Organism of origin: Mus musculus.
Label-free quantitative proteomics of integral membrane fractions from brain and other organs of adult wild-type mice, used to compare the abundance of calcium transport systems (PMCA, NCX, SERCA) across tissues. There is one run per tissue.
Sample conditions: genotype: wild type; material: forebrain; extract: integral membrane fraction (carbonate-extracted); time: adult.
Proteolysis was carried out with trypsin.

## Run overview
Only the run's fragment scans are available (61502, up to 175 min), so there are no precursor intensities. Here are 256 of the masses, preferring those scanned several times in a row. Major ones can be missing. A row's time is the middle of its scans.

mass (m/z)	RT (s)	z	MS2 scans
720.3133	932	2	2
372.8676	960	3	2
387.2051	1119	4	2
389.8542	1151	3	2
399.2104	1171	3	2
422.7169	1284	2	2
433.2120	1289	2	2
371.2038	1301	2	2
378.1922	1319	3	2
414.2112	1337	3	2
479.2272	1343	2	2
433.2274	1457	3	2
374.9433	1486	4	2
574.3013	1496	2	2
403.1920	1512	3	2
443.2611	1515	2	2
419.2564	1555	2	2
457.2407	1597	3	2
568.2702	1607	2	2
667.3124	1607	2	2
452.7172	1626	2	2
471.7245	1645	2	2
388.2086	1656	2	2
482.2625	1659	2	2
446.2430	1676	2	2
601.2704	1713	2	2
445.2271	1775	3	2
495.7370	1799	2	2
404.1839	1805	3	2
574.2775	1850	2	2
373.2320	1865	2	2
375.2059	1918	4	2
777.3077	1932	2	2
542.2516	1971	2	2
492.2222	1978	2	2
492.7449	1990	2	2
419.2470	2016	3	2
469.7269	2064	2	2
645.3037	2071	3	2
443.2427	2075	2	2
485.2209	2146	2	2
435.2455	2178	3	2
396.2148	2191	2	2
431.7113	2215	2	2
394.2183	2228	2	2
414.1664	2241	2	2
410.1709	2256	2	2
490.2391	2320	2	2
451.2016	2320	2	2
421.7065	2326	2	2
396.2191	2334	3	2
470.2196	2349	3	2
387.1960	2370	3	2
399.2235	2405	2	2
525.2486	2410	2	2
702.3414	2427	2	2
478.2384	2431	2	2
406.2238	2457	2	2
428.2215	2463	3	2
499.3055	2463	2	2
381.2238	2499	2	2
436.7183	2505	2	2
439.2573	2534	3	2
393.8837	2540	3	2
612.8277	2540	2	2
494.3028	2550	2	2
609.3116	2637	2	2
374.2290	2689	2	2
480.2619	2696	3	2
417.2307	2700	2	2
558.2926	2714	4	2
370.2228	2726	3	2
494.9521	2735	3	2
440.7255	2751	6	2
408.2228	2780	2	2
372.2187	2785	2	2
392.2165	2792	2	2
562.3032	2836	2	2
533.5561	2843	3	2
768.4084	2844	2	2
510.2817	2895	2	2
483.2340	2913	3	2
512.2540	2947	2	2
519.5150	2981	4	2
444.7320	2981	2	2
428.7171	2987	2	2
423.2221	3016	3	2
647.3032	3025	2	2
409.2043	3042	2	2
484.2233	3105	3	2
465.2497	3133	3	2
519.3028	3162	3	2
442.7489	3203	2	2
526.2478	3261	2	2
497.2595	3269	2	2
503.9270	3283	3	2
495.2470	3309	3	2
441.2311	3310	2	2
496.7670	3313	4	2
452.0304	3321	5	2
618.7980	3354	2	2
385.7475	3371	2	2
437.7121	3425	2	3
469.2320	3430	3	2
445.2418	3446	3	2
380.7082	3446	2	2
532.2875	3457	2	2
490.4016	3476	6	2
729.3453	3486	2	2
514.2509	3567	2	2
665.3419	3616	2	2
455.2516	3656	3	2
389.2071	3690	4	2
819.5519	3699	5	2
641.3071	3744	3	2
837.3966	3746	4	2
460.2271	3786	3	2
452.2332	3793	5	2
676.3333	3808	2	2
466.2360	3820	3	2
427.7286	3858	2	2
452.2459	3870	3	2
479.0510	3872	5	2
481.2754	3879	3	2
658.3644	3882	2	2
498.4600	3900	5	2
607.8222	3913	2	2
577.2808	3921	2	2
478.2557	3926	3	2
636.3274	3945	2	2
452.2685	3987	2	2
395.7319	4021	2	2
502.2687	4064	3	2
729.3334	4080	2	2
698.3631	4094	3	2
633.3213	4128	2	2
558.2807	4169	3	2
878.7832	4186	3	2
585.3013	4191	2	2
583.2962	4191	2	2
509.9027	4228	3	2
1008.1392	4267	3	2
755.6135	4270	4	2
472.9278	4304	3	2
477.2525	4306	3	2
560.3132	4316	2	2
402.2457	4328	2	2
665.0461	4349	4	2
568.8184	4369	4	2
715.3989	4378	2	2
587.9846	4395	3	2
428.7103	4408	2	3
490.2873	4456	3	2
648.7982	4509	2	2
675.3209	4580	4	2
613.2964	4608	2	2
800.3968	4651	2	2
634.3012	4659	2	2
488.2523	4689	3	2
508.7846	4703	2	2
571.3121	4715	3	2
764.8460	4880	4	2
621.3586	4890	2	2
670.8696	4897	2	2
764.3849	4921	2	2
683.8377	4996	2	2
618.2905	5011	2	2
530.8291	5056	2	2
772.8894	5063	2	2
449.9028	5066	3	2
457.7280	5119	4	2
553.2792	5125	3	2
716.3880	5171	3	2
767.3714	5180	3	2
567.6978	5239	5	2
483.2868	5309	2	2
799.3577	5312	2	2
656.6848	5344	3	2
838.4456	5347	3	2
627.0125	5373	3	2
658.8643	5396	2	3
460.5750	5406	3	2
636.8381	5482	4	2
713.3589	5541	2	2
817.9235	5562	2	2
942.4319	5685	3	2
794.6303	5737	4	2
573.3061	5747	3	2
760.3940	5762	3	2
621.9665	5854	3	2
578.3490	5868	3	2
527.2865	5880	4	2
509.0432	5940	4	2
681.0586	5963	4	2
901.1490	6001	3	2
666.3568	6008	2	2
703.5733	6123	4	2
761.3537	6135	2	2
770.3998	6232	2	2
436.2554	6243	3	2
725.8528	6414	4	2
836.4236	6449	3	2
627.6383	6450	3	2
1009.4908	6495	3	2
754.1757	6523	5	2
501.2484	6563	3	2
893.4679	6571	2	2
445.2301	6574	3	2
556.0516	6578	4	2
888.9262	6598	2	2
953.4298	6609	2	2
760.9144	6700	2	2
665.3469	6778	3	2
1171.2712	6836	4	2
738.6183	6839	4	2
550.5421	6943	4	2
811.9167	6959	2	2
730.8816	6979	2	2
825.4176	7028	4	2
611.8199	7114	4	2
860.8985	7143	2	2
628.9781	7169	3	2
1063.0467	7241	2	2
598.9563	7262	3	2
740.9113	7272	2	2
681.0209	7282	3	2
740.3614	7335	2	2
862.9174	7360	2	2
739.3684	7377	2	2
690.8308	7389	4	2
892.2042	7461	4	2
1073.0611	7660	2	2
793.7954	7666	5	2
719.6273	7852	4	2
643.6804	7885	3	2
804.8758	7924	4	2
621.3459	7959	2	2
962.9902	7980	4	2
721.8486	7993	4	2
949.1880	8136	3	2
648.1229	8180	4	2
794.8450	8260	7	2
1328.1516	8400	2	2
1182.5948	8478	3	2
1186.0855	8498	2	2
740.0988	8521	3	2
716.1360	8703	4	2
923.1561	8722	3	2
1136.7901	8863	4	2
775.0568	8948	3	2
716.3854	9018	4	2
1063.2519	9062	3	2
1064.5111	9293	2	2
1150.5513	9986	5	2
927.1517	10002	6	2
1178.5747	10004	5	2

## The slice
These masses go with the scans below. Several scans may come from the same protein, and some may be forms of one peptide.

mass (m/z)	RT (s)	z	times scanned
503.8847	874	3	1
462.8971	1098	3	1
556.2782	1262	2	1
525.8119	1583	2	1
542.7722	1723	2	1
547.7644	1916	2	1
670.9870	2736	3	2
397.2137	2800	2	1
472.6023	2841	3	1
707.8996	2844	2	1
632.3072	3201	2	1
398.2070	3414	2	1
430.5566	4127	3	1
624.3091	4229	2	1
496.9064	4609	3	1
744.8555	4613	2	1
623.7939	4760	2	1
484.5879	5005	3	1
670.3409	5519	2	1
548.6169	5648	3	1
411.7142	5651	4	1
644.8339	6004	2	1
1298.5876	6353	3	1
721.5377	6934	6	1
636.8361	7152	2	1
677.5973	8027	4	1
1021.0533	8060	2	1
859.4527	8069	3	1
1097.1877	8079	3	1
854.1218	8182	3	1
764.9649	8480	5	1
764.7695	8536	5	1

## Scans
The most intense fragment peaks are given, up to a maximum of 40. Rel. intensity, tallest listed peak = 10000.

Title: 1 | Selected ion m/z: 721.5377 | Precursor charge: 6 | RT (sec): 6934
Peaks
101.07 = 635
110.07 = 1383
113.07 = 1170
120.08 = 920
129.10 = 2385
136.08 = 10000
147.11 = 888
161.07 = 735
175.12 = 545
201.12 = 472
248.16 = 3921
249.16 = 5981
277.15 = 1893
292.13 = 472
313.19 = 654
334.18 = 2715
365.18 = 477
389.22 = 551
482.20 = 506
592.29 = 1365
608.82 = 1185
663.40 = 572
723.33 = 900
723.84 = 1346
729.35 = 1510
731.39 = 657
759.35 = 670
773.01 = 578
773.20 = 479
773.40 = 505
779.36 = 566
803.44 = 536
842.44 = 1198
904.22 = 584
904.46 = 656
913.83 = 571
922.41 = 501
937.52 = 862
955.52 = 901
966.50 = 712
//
Fragment matches: 147.11 y1 +K; 248.16 y2 +T; 592.29 y6; 729.35 y7 +H; 365.18 y7^2+; 842.44 y8 +I; 955.52 y9 +I; 913.83 y25^3+; 937.52 y26^3+ +A; 277.15 b2 +YL; 334.18 b3 +G; 129.10 y1-18; 249.16 a2; 292.13 int YQ; 313.19 int PSK; 101.07 immonium Q; 110.07 immonium H; 136.08 immonium Y
Likeliest peptide: YLGMPSKEESTYQASSVLHNIHGLKEENLLIIHGTADTK - strong, 90%

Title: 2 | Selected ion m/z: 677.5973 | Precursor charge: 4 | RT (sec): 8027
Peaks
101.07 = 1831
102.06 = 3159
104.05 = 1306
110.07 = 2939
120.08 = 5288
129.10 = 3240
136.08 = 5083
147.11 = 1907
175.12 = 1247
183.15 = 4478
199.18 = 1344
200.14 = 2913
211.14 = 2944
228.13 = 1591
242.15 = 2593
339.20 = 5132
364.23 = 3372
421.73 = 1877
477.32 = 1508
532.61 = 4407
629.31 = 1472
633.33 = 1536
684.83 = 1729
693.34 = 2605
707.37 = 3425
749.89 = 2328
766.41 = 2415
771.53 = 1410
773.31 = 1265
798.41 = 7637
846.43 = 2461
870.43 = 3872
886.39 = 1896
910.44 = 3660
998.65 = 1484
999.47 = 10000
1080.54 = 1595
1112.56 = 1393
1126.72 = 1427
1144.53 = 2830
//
Fragment matches: 147.11 y1 +K; 910.44 y7; 1144.53 y9 +SF; 629.31 y10^2+ +L; 693.34 y11^2+ +Q; 749.89 y12^2+ +L; 798.41 y13^2+ +P; 532.61 y13^3+; 364.23 b3 +ILH; 477.32 b4 +I; 707.37 b6 +DD; 870.43 b7 +Y; 999.47 b8 +E; 1112.56 b9 +L; 129.10 y1-18; 684.83 y11-17^2+; 766.41 y13-64^2+; 846.43 y14-17^2+; 199.18 a2; 183.15 int LP-28; 211.14 int LP; 242.15 int LQ; 339.20 int PLQ; 101.07 immonium Q; 102.06 immonium E; 104.05 immonium M; 110.07 immonium H; 120.08 immonium F; 136.08 immonium Y
Likeliest peptide: ILHIDDYELPLQLSFPKDFM(ox)EK - very strong, 99%

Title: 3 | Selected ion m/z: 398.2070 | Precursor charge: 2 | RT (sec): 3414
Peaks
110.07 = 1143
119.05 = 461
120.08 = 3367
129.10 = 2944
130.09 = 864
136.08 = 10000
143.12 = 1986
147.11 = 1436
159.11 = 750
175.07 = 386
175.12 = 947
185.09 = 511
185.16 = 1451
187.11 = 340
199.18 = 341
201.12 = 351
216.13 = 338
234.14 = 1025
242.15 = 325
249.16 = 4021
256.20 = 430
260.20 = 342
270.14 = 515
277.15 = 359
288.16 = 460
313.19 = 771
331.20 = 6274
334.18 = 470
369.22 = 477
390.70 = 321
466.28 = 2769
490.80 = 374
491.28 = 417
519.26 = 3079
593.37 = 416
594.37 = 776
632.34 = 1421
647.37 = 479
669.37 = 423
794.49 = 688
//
Against scan 1, this peptide measures about 3528.78 Da lighter. The peaks in common include scan 1's b2, b3 and y1.
Fragment matches: 147.11 y1 +K; 234.14 y2 +S; 331.20 y3 +P; 519.26 y5 +GM; 632.34 y6 +L; 277.15 b2 +YL; 334.18 b3 +G; 129.10 y1-18; 130.09 y1-17; 216.13 y2-18; 313.19 y3-18; 249.16 a2; 185.09 int PS; 136.08 immonium Y
Likeliest peptide: YLGMPSK - very strong, 99%

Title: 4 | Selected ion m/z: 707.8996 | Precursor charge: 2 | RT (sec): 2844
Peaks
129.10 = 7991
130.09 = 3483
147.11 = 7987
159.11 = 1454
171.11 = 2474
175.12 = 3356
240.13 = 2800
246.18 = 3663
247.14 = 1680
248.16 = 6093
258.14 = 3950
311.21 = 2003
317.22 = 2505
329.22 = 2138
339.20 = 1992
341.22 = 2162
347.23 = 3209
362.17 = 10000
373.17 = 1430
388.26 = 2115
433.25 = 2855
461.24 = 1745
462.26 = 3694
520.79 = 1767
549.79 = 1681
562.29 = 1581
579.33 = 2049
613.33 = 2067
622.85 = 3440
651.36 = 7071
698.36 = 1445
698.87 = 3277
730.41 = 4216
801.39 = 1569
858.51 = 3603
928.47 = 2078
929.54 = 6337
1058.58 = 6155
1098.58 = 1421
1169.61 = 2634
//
Fragment matches: 147.11 y1 +K; 246.18 y2 +V; 317.22 y3 +A; 388.26 y4 +A; 730.41 y7 +DQV; 858.51 y8 +K; 929.54 y9 +A; 1058.58 y10 +E; 579.33 y11^2+ +V; 622.85 y12^2+ +S; 651.36 y13^2+ +G; 171.11 b2 +IG; 258.14 b3 +S; 928.47 b9; 1098.58 b11 +VA; 549.79 b11^2+; 1169.61 b12 +A; 129.10 y1-18; 130.09 y1-17; 520.79 y10-18^2+; 240.13 b3-18; 339.20 b4-18; 341.22 int VAAV; 373.17 int GSVE
Likeliest peptide: IGSVEAKDQVAAVK - very strong, 99%

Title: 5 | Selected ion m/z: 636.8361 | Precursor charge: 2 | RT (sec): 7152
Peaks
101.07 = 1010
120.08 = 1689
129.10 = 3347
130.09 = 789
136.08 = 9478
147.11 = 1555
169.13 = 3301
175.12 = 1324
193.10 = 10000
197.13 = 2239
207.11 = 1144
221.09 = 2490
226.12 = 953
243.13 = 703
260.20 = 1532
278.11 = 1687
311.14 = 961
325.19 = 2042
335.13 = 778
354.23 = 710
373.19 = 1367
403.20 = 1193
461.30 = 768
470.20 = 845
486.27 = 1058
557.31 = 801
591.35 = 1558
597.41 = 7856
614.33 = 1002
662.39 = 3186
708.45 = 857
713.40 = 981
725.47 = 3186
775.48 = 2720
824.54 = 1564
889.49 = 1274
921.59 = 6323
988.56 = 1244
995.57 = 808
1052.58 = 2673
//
Fragment matches: 147.11 y1 +K; 260.20 y2 +L; 591.35 y5 +SMI; 662.39 y6 +A; 775.48 y7 +I; 1052.58 y10 +GGY; 221.09 b2 +GY; 278.11 b3 +G; 335.13 b4 +G; 129.10 y1-18; 130.09 y1-17; 193.10 a2; 403.20 int IASM; 136.08 immonium Y
Likeliest peptide: GYGGYIASMILK - very strong, 99%
Likely also present: FKPGAFIAGVPVQPVLIR [z=3] - 175.12 y1; 597.41 y5; 725.47 y6; 824.54 y7; 889.49 b9; 921.59 y8; 988.56 b10

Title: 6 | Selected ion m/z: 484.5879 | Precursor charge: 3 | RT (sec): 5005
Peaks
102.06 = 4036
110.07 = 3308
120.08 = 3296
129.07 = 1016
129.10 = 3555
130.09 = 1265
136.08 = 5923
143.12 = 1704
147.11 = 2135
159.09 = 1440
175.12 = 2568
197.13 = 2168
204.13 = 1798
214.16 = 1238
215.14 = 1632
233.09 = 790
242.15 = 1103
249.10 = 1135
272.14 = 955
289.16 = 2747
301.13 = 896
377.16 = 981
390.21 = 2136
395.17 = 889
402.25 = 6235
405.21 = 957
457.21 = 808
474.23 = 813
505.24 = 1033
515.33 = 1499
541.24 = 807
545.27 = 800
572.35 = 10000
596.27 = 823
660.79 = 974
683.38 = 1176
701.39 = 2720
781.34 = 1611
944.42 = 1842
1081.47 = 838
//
Fragment matches: 175.12 y1 +R; 289.16 y2 +N; 402.25 y3 +L; 515.33 y4 +L; 572.35 y5 +G; 701.39 y6 +E; 242.15 b2 +QL; 405.21 b3 +Y; 272.14 y2-17; 683.38 y6-18; 474.23 b4-18; 545.27 b5-18; 214.16 a2; 102.06 immonium E; 136.08 immonium Y
Likeliest peptide: QLYSASTEGLLNR - very strong, 99%
Likely also present: IEQHYFEDWGK [z=3] - 147.11 y1; 204.13 y2; 390.21 y3; 505.24 y4; 944.42 y7; 1081.47 y8

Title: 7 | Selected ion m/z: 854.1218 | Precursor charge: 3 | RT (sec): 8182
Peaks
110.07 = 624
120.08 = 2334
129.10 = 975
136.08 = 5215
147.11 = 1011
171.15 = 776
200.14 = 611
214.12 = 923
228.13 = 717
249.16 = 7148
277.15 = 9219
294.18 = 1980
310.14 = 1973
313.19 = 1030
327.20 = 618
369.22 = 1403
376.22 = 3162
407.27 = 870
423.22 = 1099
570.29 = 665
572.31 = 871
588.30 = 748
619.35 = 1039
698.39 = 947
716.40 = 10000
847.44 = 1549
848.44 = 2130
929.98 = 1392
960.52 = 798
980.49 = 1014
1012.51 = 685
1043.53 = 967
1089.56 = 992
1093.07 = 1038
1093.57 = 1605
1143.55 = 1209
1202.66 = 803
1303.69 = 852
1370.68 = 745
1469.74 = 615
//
Fragment matches: 147.11 y1 +K; 294.18 y2 +F; 407.27 y3 +I; 619.35 y5 +PD; 716.40 y6 +P; 847.44 y7 +M; 960.52 y8 +L; 1089.56 y9 +E; 1202.66 y10 +L; 1303.69 y11 +T; 848.44 y15^2+; 929.98 y16^2+ +Y; 1043.53 y18^2+ +NL; 1093.07 y19^2+ +V; 277.15 b2 +LY; 376.22 b3 +V; 129.10 y1-18; 698.39 y6-18; 572.31 b5-17; 249.16 a2; 200.14 int NL-28; 214.12 int VN; 228.13 int NL; 310.14 int PPD; 313.19 int VVN; 327.20 int VNL; 423.22 int PPDI; 570.29 int PPDIF; 110.07 immonium H; 120.08 immonium F; 136.08 immonium Y; 1093.57 y19^2+ M+1
Likeliest peptide: LYVVNLYGPTHTLELMPPDIFK - very strong, 99%

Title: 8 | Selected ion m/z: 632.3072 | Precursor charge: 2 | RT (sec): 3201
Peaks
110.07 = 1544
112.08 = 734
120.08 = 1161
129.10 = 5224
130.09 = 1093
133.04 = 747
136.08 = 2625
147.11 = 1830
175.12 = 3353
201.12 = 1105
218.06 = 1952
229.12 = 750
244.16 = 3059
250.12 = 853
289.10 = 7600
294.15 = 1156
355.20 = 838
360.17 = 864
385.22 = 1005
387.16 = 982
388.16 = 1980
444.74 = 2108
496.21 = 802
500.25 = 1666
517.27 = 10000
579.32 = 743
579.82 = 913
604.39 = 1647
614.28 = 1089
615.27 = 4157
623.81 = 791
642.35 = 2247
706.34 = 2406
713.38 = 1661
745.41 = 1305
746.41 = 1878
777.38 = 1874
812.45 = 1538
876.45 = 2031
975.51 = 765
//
Fragment matches: 147.11 y1 +K; 294.15 y2 +M(ox); 496.21 y4 +SD; 706.34 y6 +PI; 777.38 y7 +A; 876.45 y8 +V; 975.51 y9 +V; 218.06 b2 +C(cam)G; 289.10 b3 +A; 388.16 b4 +V; 129.10 y1-18; 130.09 y1-17; 642.35 y6-64; 713.38 y7-64; 812.45 y8-64; 133.04 a1; 360.17 a4
Likeliest peptide: C(cam)GAVVAPISDM(ox)K - very strong, 99%

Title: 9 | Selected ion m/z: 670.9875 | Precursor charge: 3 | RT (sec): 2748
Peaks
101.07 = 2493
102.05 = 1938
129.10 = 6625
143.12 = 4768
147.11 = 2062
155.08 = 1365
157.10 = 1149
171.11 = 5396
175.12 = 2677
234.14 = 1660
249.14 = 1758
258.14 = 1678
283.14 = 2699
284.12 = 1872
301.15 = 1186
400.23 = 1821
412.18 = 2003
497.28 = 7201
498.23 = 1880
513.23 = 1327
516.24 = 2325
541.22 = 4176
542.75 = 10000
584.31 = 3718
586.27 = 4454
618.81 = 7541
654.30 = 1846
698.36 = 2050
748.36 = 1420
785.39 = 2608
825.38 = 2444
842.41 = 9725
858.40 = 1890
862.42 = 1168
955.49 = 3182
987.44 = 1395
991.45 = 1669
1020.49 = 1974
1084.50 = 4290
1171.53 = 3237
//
Fragment matches: 175.12 y1 +R; 400.23 y3 +PQ; 497.28 y4 +P; 249.14 y4^2+; 584.31 y5 +S; 698.36 y6 +N; 785.39 y7 +S; 842.41 y8 +G; 955.49 y9 +L; 748.36 y14^2+; 301.15 b3 +ATQ; 516.24 b5 +SQ; 825.38 y8-17; 155.08 b2-18; 283.14 b3-18; 284.12 b3-17; 498.23 b5-18; 143.12 int LG-28; 171.11 int LG; 258.14 int LGS; 412.18 int QPAD; 541.22 int PADQE; 101.07 immonium Q; 102.05 immonium E
Likeliest peptide: ATQSQPADQELGSNSPPQR - very strong, 99%

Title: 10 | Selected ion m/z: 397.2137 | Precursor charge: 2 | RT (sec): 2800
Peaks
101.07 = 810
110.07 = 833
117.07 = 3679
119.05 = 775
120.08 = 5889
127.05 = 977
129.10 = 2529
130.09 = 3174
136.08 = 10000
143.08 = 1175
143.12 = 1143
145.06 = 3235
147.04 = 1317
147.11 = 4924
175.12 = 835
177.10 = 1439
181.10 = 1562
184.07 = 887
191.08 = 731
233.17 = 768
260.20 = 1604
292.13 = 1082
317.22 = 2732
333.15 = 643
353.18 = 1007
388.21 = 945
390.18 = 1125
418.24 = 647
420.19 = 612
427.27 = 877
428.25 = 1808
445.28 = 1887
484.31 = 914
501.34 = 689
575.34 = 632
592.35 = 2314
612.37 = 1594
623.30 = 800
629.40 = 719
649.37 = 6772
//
Fragment matches: 147.11 y1 +K; 260.20 y2 +L; 317.22 y3 +G; 445.28 y4 +Q; 592.35 y5 +F; 649.37 y6 +G; 145.06 b2 +GS; 129.10 y1-18; 130.09 y1-17; 427.27 y4-18; 428.25 y4-17; 127.05 b2-18; 184.07 b3-18; 117.07 a2; 388.21 precursor-18^2+; 292.13 int SGF; 333.15 int GFQ; 390.18 int GFQG; 420.19 int SGFQ; 101.07 immonium Q; 120.08 immonium F
Likeliest peptide: GSGFQGLK - very strong, 99%

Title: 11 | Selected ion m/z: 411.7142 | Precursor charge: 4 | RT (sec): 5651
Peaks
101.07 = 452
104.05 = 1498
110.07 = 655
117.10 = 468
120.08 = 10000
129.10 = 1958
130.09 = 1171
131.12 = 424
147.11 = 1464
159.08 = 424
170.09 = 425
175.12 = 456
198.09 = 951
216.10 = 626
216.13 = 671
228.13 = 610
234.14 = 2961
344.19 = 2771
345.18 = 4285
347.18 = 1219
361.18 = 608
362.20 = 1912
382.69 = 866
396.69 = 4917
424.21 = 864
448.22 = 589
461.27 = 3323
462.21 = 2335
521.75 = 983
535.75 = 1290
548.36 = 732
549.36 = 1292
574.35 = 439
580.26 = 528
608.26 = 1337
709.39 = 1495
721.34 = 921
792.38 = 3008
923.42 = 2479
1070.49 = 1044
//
Fragment matches: 147.11 y1 +K; 234.14 y2 +S; 362.20 y3 +Q; 461.27 y4 +V; 574.35 y5 +L; 608.26 b5; 721.34 b6 +I; 361.18 b6^2+; 792.38 b7 +A; 396.69 b7^2+; 923.42 b8 +M; 462.21 b8^2+; 1070.49 b9 +F; 535.75 b9^2+; 129.10 y1-18; 130.09 y1-17; 216.13 y2-18; 344.19 y3-18; 345.18 y3-17; 159.08 a2; 580.26 a5; 198.09 int QS-18; 216.10 int QS; 228.13 int VQ; 101.07 immonium Q; 104.05 immonium M; 110.07 immonium H; 120.08 immonium F
Likeliest peptide: GEFHHIAMFLVQSK - very strong, 99%

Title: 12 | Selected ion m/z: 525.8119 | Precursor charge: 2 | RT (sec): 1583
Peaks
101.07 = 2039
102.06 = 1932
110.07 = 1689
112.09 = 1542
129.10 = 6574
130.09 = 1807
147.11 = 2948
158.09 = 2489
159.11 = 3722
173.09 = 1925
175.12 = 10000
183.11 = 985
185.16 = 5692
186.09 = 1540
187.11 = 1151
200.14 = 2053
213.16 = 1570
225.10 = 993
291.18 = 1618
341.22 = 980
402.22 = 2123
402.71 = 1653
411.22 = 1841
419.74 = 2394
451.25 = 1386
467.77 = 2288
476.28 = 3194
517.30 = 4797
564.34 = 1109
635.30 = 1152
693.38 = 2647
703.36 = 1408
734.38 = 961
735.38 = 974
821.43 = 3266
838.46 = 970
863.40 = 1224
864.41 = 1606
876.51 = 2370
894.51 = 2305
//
Fragment matches: 175.12 y1 +R; 291.18 y4^2+ +IHR; 838.46 y6 +QE; 419.74 y6^2+; 476.28 y7^2+ +L; 213.16 b2 +VL; 341.22 b3 +Q; 876.51 b7; 158.09 y1-17; 451.25 y3-17; 564.34 y4-17; 693.38 y5-17; 821.43 y6-17; 411.22 y6-17^2+; 467.77 y7-17^2+; 185.16 a2; 517.30 precursor-17^2+; 101.07 immonium Q; 102.06 immonium E; 110.07 immonium H; 112.09 immonium R-17
Likeliest peptide: VLQEIHRR - very strong, 98%

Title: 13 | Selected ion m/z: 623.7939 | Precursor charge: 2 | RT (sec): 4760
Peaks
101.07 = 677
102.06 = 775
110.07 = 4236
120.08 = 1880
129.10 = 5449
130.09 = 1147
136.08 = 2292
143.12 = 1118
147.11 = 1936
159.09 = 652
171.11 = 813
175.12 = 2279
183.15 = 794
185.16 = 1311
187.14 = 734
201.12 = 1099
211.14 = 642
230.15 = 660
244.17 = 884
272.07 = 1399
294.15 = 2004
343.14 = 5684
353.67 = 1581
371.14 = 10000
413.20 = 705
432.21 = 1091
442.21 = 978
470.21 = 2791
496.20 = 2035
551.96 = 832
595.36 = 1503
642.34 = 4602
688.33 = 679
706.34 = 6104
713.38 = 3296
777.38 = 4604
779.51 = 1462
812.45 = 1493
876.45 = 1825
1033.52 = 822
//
Against scan 8, the neutral mass is about 17.03 Da lighter. Recurring here: scan 8's y1, y2, y4, y6, y7 and y8. Shifted by that mass: scan 8's b3 to 272.07, b4 to 371.14.
Fragment matches: 147.11 y1 +K; 294.15 y2 +M(ox); 496.20 y4 +SD; 706.34 y6 +PI; 353.67 y6^2+; 777.38 y7 +A; 876.45 y8 +V; 272.07 b3 +C(pyrocam)GA; 371.14 b4 +V; 470.21 b5 +V; 129.10 y1-18; 130.09 y1-17; 230.15 y2-64; 432.21 y4-64; 642.34 y6-64; 688.33 y6-18; 713.38 y7-64; 812.45 y8-64; 343.14 a4; 442.21 a5; 143.12 int AV-28; 171.11 int AV; 183.15 int PI-28; 201.12 int IS; 211.14 int PI; 413.20 int PISD
Likeliest peptide: C(pyrocam)GAVVAPISDM(ox)K - moderate, 70%

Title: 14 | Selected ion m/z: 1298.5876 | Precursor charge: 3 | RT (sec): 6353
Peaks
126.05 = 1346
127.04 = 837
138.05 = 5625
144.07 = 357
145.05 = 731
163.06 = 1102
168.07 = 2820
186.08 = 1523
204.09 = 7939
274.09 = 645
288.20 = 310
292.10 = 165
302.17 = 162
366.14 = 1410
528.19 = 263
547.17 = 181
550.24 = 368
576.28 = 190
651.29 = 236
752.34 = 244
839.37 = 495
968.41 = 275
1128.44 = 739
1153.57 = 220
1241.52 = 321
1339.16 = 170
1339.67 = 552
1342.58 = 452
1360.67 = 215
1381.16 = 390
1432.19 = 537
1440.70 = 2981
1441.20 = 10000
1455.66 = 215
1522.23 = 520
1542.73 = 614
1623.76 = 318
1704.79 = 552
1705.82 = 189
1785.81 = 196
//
Fragment matches: 550.24 y5; 651.29 y6 +T; 752.34 y7 +T; 839.37 y8 +S; 968.41 y9 +E; 1128.44 y10 +C(cam); 1241.52 y11 +L; 1342.58 y12 +T; 1455.66 y13 +L; 138.05 oxonium HexNAc fragment; 144.07 oxonium HexNAc fragment; 168.07 oxonium HexNAc-2H2O; 186.08 oxonium HexNAc-H2O; 204.09 oxonium HexNAc; 366.14 oxonium HexHexNAc; 528.19 oxonium Hex2HexNAc; 1339.16 Y0^2+; 1440.70 Y1^2+
Likeliest peptide: WLNRPQNISILTLC(cam)ESTTGAC(cam)SR with an N-glycan of about 1216 Da, composition not settled - strong, 90%

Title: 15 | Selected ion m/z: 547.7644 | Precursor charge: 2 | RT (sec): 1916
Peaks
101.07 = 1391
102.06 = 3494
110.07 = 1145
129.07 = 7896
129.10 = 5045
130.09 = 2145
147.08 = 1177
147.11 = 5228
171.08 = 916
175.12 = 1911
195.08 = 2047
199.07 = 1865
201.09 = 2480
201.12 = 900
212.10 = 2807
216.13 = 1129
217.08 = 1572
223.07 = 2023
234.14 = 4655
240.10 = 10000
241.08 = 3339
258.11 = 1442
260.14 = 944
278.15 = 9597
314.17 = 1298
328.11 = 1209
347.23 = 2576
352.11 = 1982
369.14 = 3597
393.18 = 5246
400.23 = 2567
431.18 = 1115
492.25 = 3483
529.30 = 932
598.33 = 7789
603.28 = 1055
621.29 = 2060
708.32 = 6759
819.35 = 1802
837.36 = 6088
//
Fragment matches: 175.12 y1 +R; 400.23 y4 +PGA; 598.33 y6 +PT; 492.25 y9^2+ +EQQ; 241.08 b2 +(pyro)-QE; 369.14 b3 +Q; 223.07 b2-18; 352.11 b3-17; 101.07 immonium Q; 102.06 immonium E
Likeliest peptide: (pyro)-QEQQPTPGAR - very strong, 99%

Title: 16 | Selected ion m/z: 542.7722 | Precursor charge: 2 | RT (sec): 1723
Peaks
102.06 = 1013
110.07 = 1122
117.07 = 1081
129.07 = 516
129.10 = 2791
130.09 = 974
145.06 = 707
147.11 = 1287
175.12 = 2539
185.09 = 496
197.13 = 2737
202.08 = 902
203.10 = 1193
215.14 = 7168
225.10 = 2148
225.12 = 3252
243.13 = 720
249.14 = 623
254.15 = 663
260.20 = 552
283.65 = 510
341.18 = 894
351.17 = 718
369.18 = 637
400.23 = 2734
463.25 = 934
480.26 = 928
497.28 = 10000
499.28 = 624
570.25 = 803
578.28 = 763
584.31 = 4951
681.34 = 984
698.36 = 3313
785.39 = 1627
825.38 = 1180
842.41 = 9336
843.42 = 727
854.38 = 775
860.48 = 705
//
Compared with scan 9, this peptide measures about 926.41 Da lighter. Recurring here: that scan's y1, y3, y4, y5, y6, y7 and y8.
Fragment matches: 175.12 y1 +R; 400.23 y3 +PQ; 497.28 y4 +P; 584.31 y5 +S; 698.36 y6 +N; 785.39 y7 +S; 842.41 y8 +G; 243.13 b2 +EL; 480.26 y4-17; 283.65 y5-18^2+; 681.34 y6-17; 825.38 y8-17; 225.12 b2-18; 369.18 b4-18; 570.25 b6-18; 102.06 a1; 215.14 a2; 117.07 int GS-28; 145.06 int GS; 185.09 int SP; 202.08 int SN
Likeliest peptide: ELGSNSPPQR - very strong, 99%

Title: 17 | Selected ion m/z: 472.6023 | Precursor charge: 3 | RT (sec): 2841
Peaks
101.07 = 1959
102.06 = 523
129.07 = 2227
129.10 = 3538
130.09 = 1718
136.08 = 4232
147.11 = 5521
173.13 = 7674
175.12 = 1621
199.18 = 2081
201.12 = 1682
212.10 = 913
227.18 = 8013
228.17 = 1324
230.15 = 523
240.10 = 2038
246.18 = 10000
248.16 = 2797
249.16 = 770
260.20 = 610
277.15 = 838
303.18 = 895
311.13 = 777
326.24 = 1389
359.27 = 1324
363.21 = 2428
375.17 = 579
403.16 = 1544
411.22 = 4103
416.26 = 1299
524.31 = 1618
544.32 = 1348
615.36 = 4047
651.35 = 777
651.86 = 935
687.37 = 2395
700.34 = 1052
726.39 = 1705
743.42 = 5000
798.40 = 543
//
Fragment matches: 147.11 y1 +K; 246.18 y2 +V; 651.35 y13^2+; 129.10 y1-18; 130.09 y1-17; 228.17 y2-18; 230.15 a3; 101.07 immonium Q; 102.06 immonium E; 651.86 y13^2+ M+1
Likeliest peptide: IGSVEAKDQVAAVK as its M+1 isotope - weak, 60%

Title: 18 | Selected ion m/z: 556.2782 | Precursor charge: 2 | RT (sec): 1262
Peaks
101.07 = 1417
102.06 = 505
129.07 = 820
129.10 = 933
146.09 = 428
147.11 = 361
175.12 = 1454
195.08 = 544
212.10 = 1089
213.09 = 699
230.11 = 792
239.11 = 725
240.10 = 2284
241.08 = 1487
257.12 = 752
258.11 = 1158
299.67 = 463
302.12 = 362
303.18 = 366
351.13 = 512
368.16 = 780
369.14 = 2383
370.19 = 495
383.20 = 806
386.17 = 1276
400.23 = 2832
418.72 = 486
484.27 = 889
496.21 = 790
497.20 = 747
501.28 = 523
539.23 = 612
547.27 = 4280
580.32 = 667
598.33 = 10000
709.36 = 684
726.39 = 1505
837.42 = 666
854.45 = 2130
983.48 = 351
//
Relative to scan 15, this peptide measures about 17.03 Da heavier. Shared peaks include scan 15's y1, y4 and y6. Shifted by that mass: that scan's b2 to 258.11, b3 to 386.17.
Fragment matches: 175.12 y1 +R; 303.18 y3 +GA; 400.23 y4 +P; 501.28 y5 +T; 598.33 y6 +P; 299.67 y6^2+; 726.39 y7 +Q; 854.45 y8 +Q; 983.48 y9 +E; 258.11 b2 +QE; 386.17 b3 +Q; 383.20 y4-17; 580.32 y6-18; 709.36 y7-17; 837.42 y8-17; 418.72 y8-18^2+; 240.10 b2-18; 241.08 b2-17; 368.16 b3-18; 369.14 b3-17; 496.21 b4-18; 497.20 b4-17; 101.07 a1; 230.11 a2; 547.27 precursor-18^2+; 129.07 int GA; 257.12 int QQ; 102.06 immonium E
Likeliest peptide: QEQQPTPGAR - very strong, 99%

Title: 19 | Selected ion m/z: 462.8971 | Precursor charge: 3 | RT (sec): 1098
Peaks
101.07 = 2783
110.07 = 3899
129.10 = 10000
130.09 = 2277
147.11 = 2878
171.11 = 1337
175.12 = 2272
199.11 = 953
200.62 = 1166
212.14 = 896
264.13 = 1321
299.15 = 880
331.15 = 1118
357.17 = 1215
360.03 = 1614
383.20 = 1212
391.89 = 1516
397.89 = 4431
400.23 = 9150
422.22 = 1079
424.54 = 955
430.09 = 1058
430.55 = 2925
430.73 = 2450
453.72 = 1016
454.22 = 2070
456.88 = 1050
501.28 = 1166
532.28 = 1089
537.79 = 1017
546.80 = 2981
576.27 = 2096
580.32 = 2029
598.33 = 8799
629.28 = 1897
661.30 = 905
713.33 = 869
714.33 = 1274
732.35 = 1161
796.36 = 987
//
Relative to scan 18, the neutral mass is about 275.13 Da heavier. Recurring here: scan 18's y1, y4, y5 and y6. Moved by the same mass: scan 18's b3 to 661.30 (b5 here).
Fragment matches: 175.12 y1 +R; 400.23 y4 +PGA; 200.62 y4^2+; 501.28 y5 +T; 598.33 y6 +P; 661.30 b5; 331.15 b5^2+; 383.20 y4-17; 580.32 y6-18; 212.14 b2-64; 101.07 immonium Q
Likeliest peptide: M(ox)KQEQQPTPGAR - strong, 90%

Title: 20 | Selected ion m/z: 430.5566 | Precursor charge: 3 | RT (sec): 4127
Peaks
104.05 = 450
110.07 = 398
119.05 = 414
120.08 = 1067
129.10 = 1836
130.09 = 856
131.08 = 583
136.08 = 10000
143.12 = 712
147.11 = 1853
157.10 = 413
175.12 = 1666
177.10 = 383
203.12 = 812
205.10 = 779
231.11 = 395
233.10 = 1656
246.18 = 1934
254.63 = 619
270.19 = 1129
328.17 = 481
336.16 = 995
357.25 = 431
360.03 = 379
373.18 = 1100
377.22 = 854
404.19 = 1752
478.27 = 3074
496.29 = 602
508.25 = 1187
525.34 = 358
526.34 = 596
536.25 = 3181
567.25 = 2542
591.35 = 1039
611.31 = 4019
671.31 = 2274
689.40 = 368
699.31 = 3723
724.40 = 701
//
Fragment matches: 147.11 y1 +K; 246.18 y2 +V; 377.22 y3 +M; 478.27 y4 +T; 591.35 y5 +I; 373.18 b3 +SRE; 536.25 b4 +Y; 699.31 b5 +Y; 129.10 y1-18; 130.09 y1-17; 508.25 a4; 671.31 a5; 203.12 int MV-28; 205.10 int TM-28; 231.11 int MV; 233.10 int TM; 104.05 immonium M; 136.08 immonium Y
Likeliest peptide: SREYYITMVK - very strong, 99%

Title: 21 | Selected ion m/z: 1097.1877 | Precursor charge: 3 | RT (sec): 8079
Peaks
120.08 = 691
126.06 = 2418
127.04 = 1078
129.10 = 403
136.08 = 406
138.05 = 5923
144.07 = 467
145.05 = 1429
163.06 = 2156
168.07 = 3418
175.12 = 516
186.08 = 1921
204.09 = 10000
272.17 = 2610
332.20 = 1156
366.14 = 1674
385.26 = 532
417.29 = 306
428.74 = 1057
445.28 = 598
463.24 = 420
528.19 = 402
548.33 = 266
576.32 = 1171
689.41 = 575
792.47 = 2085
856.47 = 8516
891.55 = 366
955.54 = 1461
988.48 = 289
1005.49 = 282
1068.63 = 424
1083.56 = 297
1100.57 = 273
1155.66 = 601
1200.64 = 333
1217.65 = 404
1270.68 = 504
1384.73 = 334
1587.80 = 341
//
Fragment matches: none
Likeliest peptide: no confident match

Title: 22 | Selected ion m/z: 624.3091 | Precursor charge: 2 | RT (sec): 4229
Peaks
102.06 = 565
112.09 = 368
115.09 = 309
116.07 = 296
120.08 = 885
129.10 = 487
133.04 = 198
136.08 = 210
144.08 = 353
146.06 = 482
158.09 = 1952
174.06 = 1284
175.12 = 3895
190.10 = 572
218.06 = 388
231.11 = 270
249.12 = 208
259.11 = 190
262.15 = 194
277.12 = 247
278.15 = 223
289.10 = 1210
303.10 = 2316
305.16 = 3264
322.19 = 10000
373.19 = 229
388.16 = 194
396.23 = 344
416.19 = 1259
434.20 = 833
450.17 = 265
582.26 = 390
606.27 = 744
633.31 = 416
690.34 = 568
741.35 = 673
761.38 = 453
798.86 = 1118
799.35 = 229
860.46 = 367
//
Compared with scan 8, this peptide measures about 16.00 Da lighter. Recurring here: that scan's b2, b3 and b4. Shifted by that mass: scan 8's y2 to 278.15, y6 to 690.34, y7 to 761.38, y8 to 860.46.
Fragment matches: 278.15 y2 +MK; 690.34 y6; 761.38 y7 +A; 860.46 y8 +V; 218.06 b2 +C(cam)G; 289.10 b3 +A; 388.16 b4 +V; 129.10 y1-18; 133.04 a1
Likeliest peptide: C(cam)GAVVAPISDMK - strong, 90%

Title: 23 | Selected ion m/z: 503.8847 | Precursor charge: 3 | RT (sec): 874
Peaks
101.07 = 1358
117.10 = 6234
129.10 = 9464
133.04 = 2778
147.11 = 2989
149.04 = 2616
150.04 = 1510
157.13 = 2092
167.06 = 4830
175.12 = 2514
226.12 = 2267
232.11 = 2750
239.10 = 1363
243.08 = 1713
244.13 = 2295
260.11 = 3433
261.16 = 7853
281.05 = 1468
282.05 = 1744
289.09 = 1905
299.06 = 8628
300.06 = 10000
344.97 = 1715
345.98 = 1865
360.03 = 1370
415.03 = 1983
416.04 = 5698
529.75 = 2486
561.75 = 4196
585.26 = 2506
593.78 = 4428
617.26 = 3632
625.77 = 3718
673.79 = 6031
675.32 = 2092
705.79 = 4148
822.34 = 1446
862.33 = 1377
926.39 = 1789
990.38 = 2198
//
Fragment matches: none
Likeliest peptide: not identified

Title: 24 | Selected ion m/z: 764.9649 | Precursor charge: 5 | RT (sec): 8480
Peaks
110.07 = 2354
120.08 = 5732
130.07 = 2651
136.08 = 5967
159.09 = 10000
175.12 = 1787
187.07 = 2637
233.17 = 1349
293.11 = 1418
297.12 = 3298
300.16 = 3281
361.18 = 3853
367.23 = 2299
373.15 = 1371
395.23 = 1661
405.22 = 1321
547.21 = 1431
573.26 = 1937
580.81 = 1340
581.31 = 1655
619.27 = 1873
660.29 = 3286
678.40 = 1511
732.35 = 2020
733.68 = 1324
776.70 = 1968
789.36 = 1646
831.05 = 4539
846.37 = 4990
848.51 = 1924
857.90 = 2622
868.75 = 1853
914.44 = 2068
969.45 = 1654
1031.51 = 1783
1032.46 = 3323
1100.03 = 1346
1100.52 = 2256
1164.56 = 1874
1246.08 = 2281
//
Fragment matches: 175.12 y1 +R; 361.18 y3 +GE; 573.26 y5 +PD; 660.29 y6 +S; 846.37 y7 +W; 1032.46 y8 +W; 789.36 y13^2+; 857.90 y14^2+ +H; 914.44 y15^2+ +L; 1100.03 y18^2+ +EEL; 733.68 y18^3+; 1164.56 y19^2+ +E; 776.70 y19^3+; 1246.08 y20^2+ +Y; 831.05 y20^3+; 868.75 y21^3+ +L; 187.07 b2 +EG; 300.16 b3 +I; 732.35 b7; 1031.51 b10 +IAD; 395.23 b4-18; 293.11 int YE; 373.15 int ADW; 110.07 immonium H; 120.08 immonium F; 136.08 immonium Y; 159.09 immonium W; 1100.52 y18^2+ M+1
Likeliest peptide: EGIIFN(deam)GIADWLYEEELLHSHIAHWWSPDGER - strong, 90%

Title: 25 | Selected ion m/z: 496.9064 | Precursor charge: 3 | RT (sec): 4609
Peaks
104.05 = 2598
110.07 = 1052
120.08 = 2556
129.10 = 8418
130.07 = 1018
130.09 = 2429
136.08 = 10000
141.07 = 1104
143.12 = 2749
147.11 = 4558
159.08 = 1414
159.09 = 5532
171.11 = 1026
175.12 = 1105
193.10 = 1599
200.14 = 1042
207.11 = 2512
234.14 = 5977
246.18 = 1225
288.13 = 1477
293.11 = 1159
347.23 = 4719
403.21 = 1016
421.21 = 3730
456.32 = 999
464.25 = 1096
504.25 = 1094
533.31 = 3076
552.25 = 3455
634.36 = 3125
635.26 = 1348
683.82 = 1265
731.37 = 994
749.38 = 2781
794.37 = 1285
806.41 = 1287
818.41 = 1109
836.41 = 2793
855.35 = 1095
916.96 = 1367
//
Fragment matches: 147.11 y1 +K; 234.14 y2 +S; 347.23 y3 +L; 533.31 y4 +W; 634.36 y5 +T; 749.38 y6 +D; 836.41 y7 +S; 421.21 b3 +KYE; 552.25 b4 +M; 855.35 b7 +TSD; 129.10 y1-18; 130.09 y1-17; 731.37 y6-18; 818.41 y7-18; 288.13 int TW; 293.11 int YE; 104.05 immonium M; 136.08 immonium Y; 159.09 immonium W
Likeliest peptide: KYEMTSDTWLSK - very strong, 99%

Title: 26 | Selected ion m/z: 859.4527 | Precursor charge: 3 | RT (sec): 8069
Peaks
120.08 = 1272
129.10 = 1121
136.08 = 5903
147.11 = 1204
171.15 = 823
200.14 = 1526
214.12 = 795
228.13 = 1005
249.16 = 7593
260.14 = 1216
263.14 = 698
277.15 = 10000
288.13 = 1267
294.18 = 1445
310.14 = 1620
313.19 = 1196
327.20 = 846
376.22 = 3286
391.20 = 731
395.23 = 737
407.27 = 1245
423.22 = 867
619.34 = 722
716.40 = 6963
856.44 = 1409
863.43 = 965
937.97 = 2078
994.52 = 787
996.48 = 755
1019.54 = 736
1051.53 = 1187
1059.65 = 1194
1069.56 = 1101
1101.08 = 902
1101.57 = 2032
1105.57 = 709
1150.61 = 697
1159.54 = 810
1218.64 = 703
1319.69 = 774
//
Against scan 7, the neutral mass is about 15.99 Da heavier. Recurring here: scan 7's b2, b3, y1, y2, y3, y5 and y6. Shifted by that mass, divided by the ion's charge: scan 7's y7 to 863.43, y9 to 1105.57, y10 to 1218.64, y11 to 1319.69, y15^2+ to 856.44.
Fragment matches: 147.11 y1 +K; 294.18 y2 +F; 407.27 y3 +I; 619.34 y5 +PD; 716.40 y6 +P; 863.43 y7 +M(ox); 1105.57 y9 +EL; 1218.64 y10 +L; 1319.69 y11 +T; 856.44 y15^2+; 937.97 y16^2+ +Y; 994.52 y17^2+ +L; 1051.53 y18^2+ +N; 1101.08 y19^2+ +V; 1150.61 y20^2+ +V; 277.15 b2 +LY; 376.22 b3 +V; 129.10 y1-18; 423.22 y7-18^2+; 1019.54 y18-64^2+; 249.16 a2; 200.14 int NL-28; 214.12 int VN; 228.13 int NL; 263.14 int YV; 310.14 int PPD; 313.19 int VVN; 327.20 int VNL; 391.20 int NLY; 120.08 immonium F; 136.08 immonium Y; 1101.57 y19^2+ M+1
Likeliest peptide: LYVVNLYGPTHTLELM(ox)PPDIFK - very strong, 99%

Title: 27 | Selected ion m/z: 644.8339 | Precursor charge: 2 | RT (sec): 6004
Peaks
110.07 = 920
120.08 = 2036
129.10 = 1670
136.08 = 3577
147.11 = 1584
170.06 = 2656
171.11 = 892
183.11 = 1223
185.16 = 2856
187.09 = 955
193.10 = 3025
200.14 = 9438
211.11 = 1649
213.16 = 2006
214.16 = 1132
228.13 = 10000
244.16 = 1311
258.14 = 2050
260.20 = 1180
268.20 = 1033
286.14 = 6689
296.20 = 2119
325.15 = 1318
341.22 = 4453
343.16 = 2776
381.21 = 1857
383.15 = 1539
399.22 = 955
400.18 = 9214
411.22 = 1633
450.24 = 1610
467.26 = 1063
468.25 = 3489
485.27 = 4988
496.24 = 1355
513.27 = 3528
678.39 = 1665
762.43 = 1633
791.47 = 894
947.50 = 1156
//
Relative to scan 5, the neutral mass is about 16.00 Da heavier. The peaks in common include that scan's y1 and y2. Shifted by that mass: that scan's y6 to 678.39, y7 to 791.47.
Fragment matches: 147.11 y1 +K; 260.20 y2 +L; 678.39 y6; 791.47 y7 +I; 129.10 y1-18; 193.10 a2; 136.08 immonium Y
Likeliest peptide: GYGGYIASM(ox)ILK - strong, 90%

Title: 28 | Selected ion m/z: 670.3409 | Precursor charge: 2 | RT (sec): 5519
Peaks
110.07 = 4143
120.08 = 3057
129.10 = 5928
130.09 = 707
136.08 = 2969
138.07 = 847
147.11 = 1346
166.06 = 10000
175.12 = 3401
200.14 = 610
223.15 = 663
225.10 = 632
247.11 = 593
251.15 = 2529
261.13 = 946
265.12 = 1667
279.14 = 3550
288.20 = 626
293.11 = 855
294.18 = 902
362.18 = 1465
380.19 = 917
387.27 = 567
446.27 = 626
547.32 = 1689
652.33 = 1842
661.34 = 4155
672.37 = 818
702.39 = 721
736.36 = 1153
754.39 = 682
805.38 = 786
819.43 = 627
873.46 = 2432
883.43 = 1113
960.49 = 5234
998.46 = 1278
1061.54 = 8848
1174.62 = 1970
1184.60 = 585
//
Fragment matches: 175.12 y1 +R; 288.20 y2 +I; 387.27 y3 +V; 702.39 y5 +WE; 873.46 y7 +GN; 960.49 y8 +S; 1061.54 y9 +T; 1174.62 y10 +L; 166.06 b1 +(fo)-H; 279.14 b2 +L; 380.19 b3 +T; 261.13 b2-18; 362.18 b3-18; 138.07 a1; 251.15 a2; 661.34 precursor-18^2+; 110.07 immonium H
Likeliest peptide: (fo)-HLTSGNWEVIR - strong, 90%

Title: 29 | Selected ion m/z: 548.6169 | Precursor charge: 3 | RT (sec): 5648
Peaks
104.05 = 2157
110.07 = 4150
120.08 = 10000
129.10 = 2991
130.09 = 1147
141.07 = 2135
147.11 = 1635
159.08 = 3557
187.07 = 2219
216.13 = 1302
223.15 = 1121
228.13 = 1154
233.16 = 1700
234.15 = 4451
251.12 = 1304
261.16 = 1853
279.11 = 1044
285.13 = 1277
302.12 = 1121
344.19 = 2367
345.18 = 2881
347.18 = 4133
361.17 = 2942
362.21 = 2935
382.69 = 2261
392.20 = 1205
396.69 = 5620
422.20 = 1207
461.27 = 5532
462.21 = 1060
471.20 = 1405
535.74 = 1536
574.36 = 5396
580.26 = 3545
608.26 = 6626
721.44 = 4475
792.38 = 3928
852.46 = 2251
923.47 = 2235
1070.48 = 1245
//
The same neutral mass as scan 11, at another charge and at about the same time. Shared peaks include that scan's b8^2+, b9, b9^2+, y1, y2, y3, y4 and y5.
Fragment matches: 147.11 y1 +K; 234.15 y2 +S; 362.21 y3 +Q; 461.27 y4 +V; 574.36 y5 +L; 852.46 y7 +MF; 187.07 b2 +GE; 471.20 b4 +FH; 608.26 b5 +H; 361.17 b6^2+ +I; 792.38 b7 +A; 396.69 b7^2+; 462.21 b8^2+ +M; 1070.48 b9 +F; 535.74 b9^2+; 129.10 y1-18; 130.09 y1-17; 216.13 y2-18; 344.19 y3-18; 345.18 y3-17; 159.08 a2; 580.26 a5; 228.13 int VQ; 233.16 int FL-28; 251.12 int MF-28; 261.16 int FL; 279.11 int MF; 285.13 int FH; 392.20 int MFL; 422.20 int FHH; 104.05 immonium M; 110.07 immonium H; 120.08 immonium F
Likeliest peptide: GEFHHIAMFLVQSK - very strong, 99%

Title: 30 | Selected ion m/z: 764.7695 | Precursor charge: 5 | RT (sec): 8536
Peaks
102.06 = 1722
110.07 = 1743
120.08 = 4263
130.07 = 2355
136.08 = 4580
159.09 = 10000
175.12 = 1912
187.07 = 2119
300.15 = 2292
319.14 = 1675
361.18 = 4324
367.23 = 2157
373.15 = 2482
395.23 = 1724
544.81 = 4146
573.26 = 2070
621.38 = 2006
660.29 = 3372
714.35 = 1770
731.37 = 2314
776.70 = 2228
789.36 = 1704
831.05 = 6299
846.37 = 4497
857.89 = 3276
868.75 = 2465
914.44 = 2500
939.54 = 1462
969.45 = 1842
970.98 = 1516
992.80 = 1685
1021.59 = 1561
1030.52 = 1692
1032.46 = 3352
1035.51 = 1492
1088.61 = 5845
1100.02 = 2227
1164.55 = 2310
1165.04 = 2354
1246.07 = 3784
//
Compared with scan 24, the neutral mass is about 0.98 Da lighter. The peaks in common include that scan's y14^2+, y15^2+, y18^2+, y19^2+, y19^3+, y20^2+, y20^3+ and y21^3+. Shifted by that mass: that scan's b7 to 731.37, b10 to 1030.52.
Fragment matches: 175.12 y1 +R; 361.18 y3 +GE; 573.26 y5 +PD; 660.29 y6 +S; 846.37 y7 +W; 1032.46 y8 +W; 789.36 y13^2+; 857.89 y14^2+ +H; 914.44 y15^2+ +L; 970.98 y16^2+ +L; 1035.51 y17^2+ +E; 1100.02 y18^2+ +E; 1164.55 y19^2+ +E; 776.70 y19^3+; 1246.07 y20^2+ +Y; 831.05 y20^3+; 868.75 y21^3+ +L; 992.80 y24^3+ +ADW; 187.07 b2 +EG; 300.15 b3 +I; 731.37 b7; 1030.52 b10 +IAD; 395.23 b4-18; 714.35 b7-17; 102.06 a1; 319.14 int FNG; 373.15 int ADW; 110.07 immonium H; 120.08 immonium F; 136.08 immonium Y; 159.09 immonium W
Likeliest peptide: EGIIFNGIADWLYEEELLHSHIAHWWSPDGER - very strong, 99%

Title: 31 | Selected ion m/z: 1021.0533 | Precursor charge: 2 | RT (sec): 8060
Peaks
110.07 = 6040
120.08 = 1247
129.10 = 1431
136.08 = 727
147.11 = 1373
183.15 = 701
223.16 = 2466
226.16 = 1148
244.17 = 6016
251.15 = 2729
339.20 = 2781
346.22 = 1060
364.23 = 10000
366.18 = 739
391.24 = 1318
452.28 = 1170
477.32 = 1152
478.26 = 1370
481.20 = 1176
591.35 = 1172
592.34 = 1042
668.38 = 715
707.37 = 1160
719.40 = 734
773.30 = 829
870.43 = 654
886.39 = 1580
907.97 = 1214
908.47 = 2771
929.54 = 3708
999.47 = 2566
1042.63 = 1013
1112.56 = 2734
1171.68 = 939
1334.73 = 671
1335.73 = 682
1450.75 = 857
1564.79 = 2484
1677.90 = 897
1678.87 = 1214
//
Relative to scan 2, this peptide measures about 666.27 Da lighter. Shared peaks include that scan's b3, b4, b6, b7, b8, b9 and y1. Moved by the same mass: scan 2's y7 to 244.17 (y2 here), y9 to 478.26 (y4 here).
Fragment matches: 147.11 y1 +K; 244.17 y2 +P; 391.24 y3 +F; 478.26 y4 +S; 591.35 y5 +L; 719.40 y6 +Q; 929.54 y8 +PL; 1042.63 y9 +L; 1171.68 y10 +E; 1334.73 y11 +Y; 1564.79 y13 +DD; 907.97 y15^2+ +HI; 364.23 b3 +ILH; 477.32 b4 +I; 592.34 b5 +D; 707.37 b6 +D; 870.43 b7 +Y; 999.47 b8 +E; 1112.56 b9 +L; 1450.75 b12 +PLQ; 129.10 y1-18; 226.16 y2-18; 346.22 b3-18; 223.16 int LH-28; 251.15 int LH; 339.20 int PLQ; 366.18 int HID; 452.28 int LPLQ; 481.20 int HIDD; 110.07 immonium H; 120.08 immonium F; 136.08 immonium Y; 1335.73 y11 M+1
Likeliest peptide: ILHIDDYELPLQLSFPK - very strong, 99%

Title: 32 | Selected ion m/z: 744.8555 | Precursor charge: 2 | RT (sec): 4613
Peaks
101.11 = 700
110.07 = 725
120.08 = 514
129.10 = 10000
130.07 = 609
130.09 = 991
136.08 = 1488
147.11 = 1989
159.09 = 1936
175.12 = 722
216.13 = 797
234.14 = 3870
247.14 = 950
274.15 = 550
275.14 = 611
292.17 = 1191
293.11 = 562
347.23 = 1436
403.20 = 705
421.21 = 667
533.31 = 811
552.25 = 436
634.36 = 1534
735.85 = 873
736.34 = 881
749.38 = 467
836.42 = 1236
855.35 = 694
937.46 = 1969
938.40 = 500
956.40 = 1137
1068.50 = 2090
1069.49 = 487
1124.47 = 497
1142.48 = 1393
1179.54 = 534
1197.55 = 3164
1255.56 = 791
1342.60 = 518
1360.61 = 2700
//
Same neutral mass as scan 25, in a different charge state and at about the same time. The peaks in common include that scan's b7, y1, y2, y3, y4, y5, y6 and y7.
Fragment matches: 147.11 y1 +K; 234.14 y2 +S; 347.23 y3 +L; 533.31 y4 +W; 634.36 y5 +T; 749.38 y6 +D; 836.42 y7 +S; 937.46 y8 +T; 1068.50 y9 +M; 1197.55 y10 +E; 1360.61 y11 +Y; 292.17 b2 +KY; 421.21 b3 +E; 552.25 b4 +M; 855.35 b7 +TSD; 956.40 b8 +T; 1142.48 b9 +W; 1255.56 b10 +L; 1342.60 b11 +S; 129.10 y1-18; 130.09 y1-17; 216.13 y2-18; 1179.54 y10-18; 274.15 b2-18; 275.14 b2-17; 403.20 b3-18; 938.40 b8-18; 1124.47 b9-18; 101.11 a1; 735.85 precursor-18^2+; 736.34 precursor-17^2+; 293.11 int YE; 136.08 immonium Y; 159.09 immonium W
Likeliest peptide: KYEMTSDTWLSK - very strong, 99%

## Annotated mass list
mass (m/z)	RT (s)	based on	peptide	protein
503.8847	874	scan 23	unknown	-
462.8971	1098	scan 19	M(ox)KQEQQPTPGAR	Dpp10
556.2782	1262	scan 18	QEQQPTPGAR	Dpp10
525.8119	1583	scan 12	VLQEIHRR	Dpp10
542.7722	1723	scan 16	ELGSNSPPQR	Dpp10
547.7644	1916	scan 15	(pyro)-QEQQPTPGAR	Dpp10
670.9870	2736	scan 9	ATQSQPADQELGSNSPPQR	Dpp10
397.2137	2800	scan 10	GSGFQGLK	Dpp10
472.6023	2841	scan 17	IGSVEAKDQVAAVK as its M+1 isotope (uncertain)	Dpp10, if the peptide is right
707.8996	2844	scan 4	IGSVEAKDQVAAVK	Dpp10
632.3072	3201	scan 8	C(cam)GAVVAPISDM(ox)K	Dpp10
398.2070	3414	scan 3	YLGMPSK	Dpp10
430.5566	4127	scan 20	SREYYITMVK	Dpp10
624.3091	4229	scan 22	C(cam)GAVVAPISDMK	Dpp10
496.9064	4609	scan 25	KYEMTSDTWLSK	Dpp10
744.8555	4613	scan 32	KYEMTSDTWLSK	Dpp10
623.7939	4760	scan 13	C(pyrocam)GAVVAPISDM(ox)K (uncertain)	Dpp10, if the peptide is right
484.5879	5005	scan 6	QLYSASTEGLLNR	Dpp10
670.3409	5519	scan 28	(fo)-HLTSGNWEVIR	Dpp10
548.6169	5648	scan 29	GEFHHIAMFLVQSK	Dpp10
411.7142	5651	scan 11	GEFHHIAMFLVQSK	Dpp10
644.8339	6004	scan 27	GYGGYIASM(ox)ILK	Dpp10
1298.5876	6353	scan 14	WLNRPQNISILTLC(cam)ESTTGAC(cam)SR plus an N-glycan near 1216 Da; its composition is open	Dpp10
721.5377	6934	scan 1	YLGMPSKEESTYQASSVLHNIHGLKEENLLIIHGTADTK	Dpp10
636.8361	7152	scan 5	GYGGYIASMILK	Dpp10
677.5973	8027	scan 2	ILHIDDYELPLQLSFPKDFM(ox)EK	Dpp10
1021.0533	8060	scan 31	ILHIDDYELPLQLSFPK	Dpp10
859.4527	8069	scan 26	LYVVNLYGPTHTLELM(ox)PPDIFK	Dpp10
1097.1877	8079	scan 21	unknown	-
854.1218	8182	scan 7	LYVVNLYGPTHTLELMPPDIFK	Dpp10
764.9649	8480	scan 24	EGIIFN(deam)GIADWLYEEELLHSHIAHWWSPDGER	Dpp10
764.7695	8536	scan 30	EGIIFNGIADWLYEEELLHSHIAHWWSPDGER	Dpp10

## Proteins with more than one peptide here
- Scans 1, 2, 3, 4, 5, 6, 7, 8, 9, 10, 11, 12, 14, 15, 16, 18, 19, 20, 22, 24, 25, 26, 27, 28, 29, 30, 31 and 32: 21 peptides of Inactive dipeptidyl peptidase 10 (Dpp10, Q6NXK7). These scans cover residues 1-31, 220-251, 295-326, 337-371, 397-410, 418-428, 452-464, 538-559, 604-633, 652-663, 671-682 and 692-730 of its 797 residues. Scans 13 and 17 may belong here too.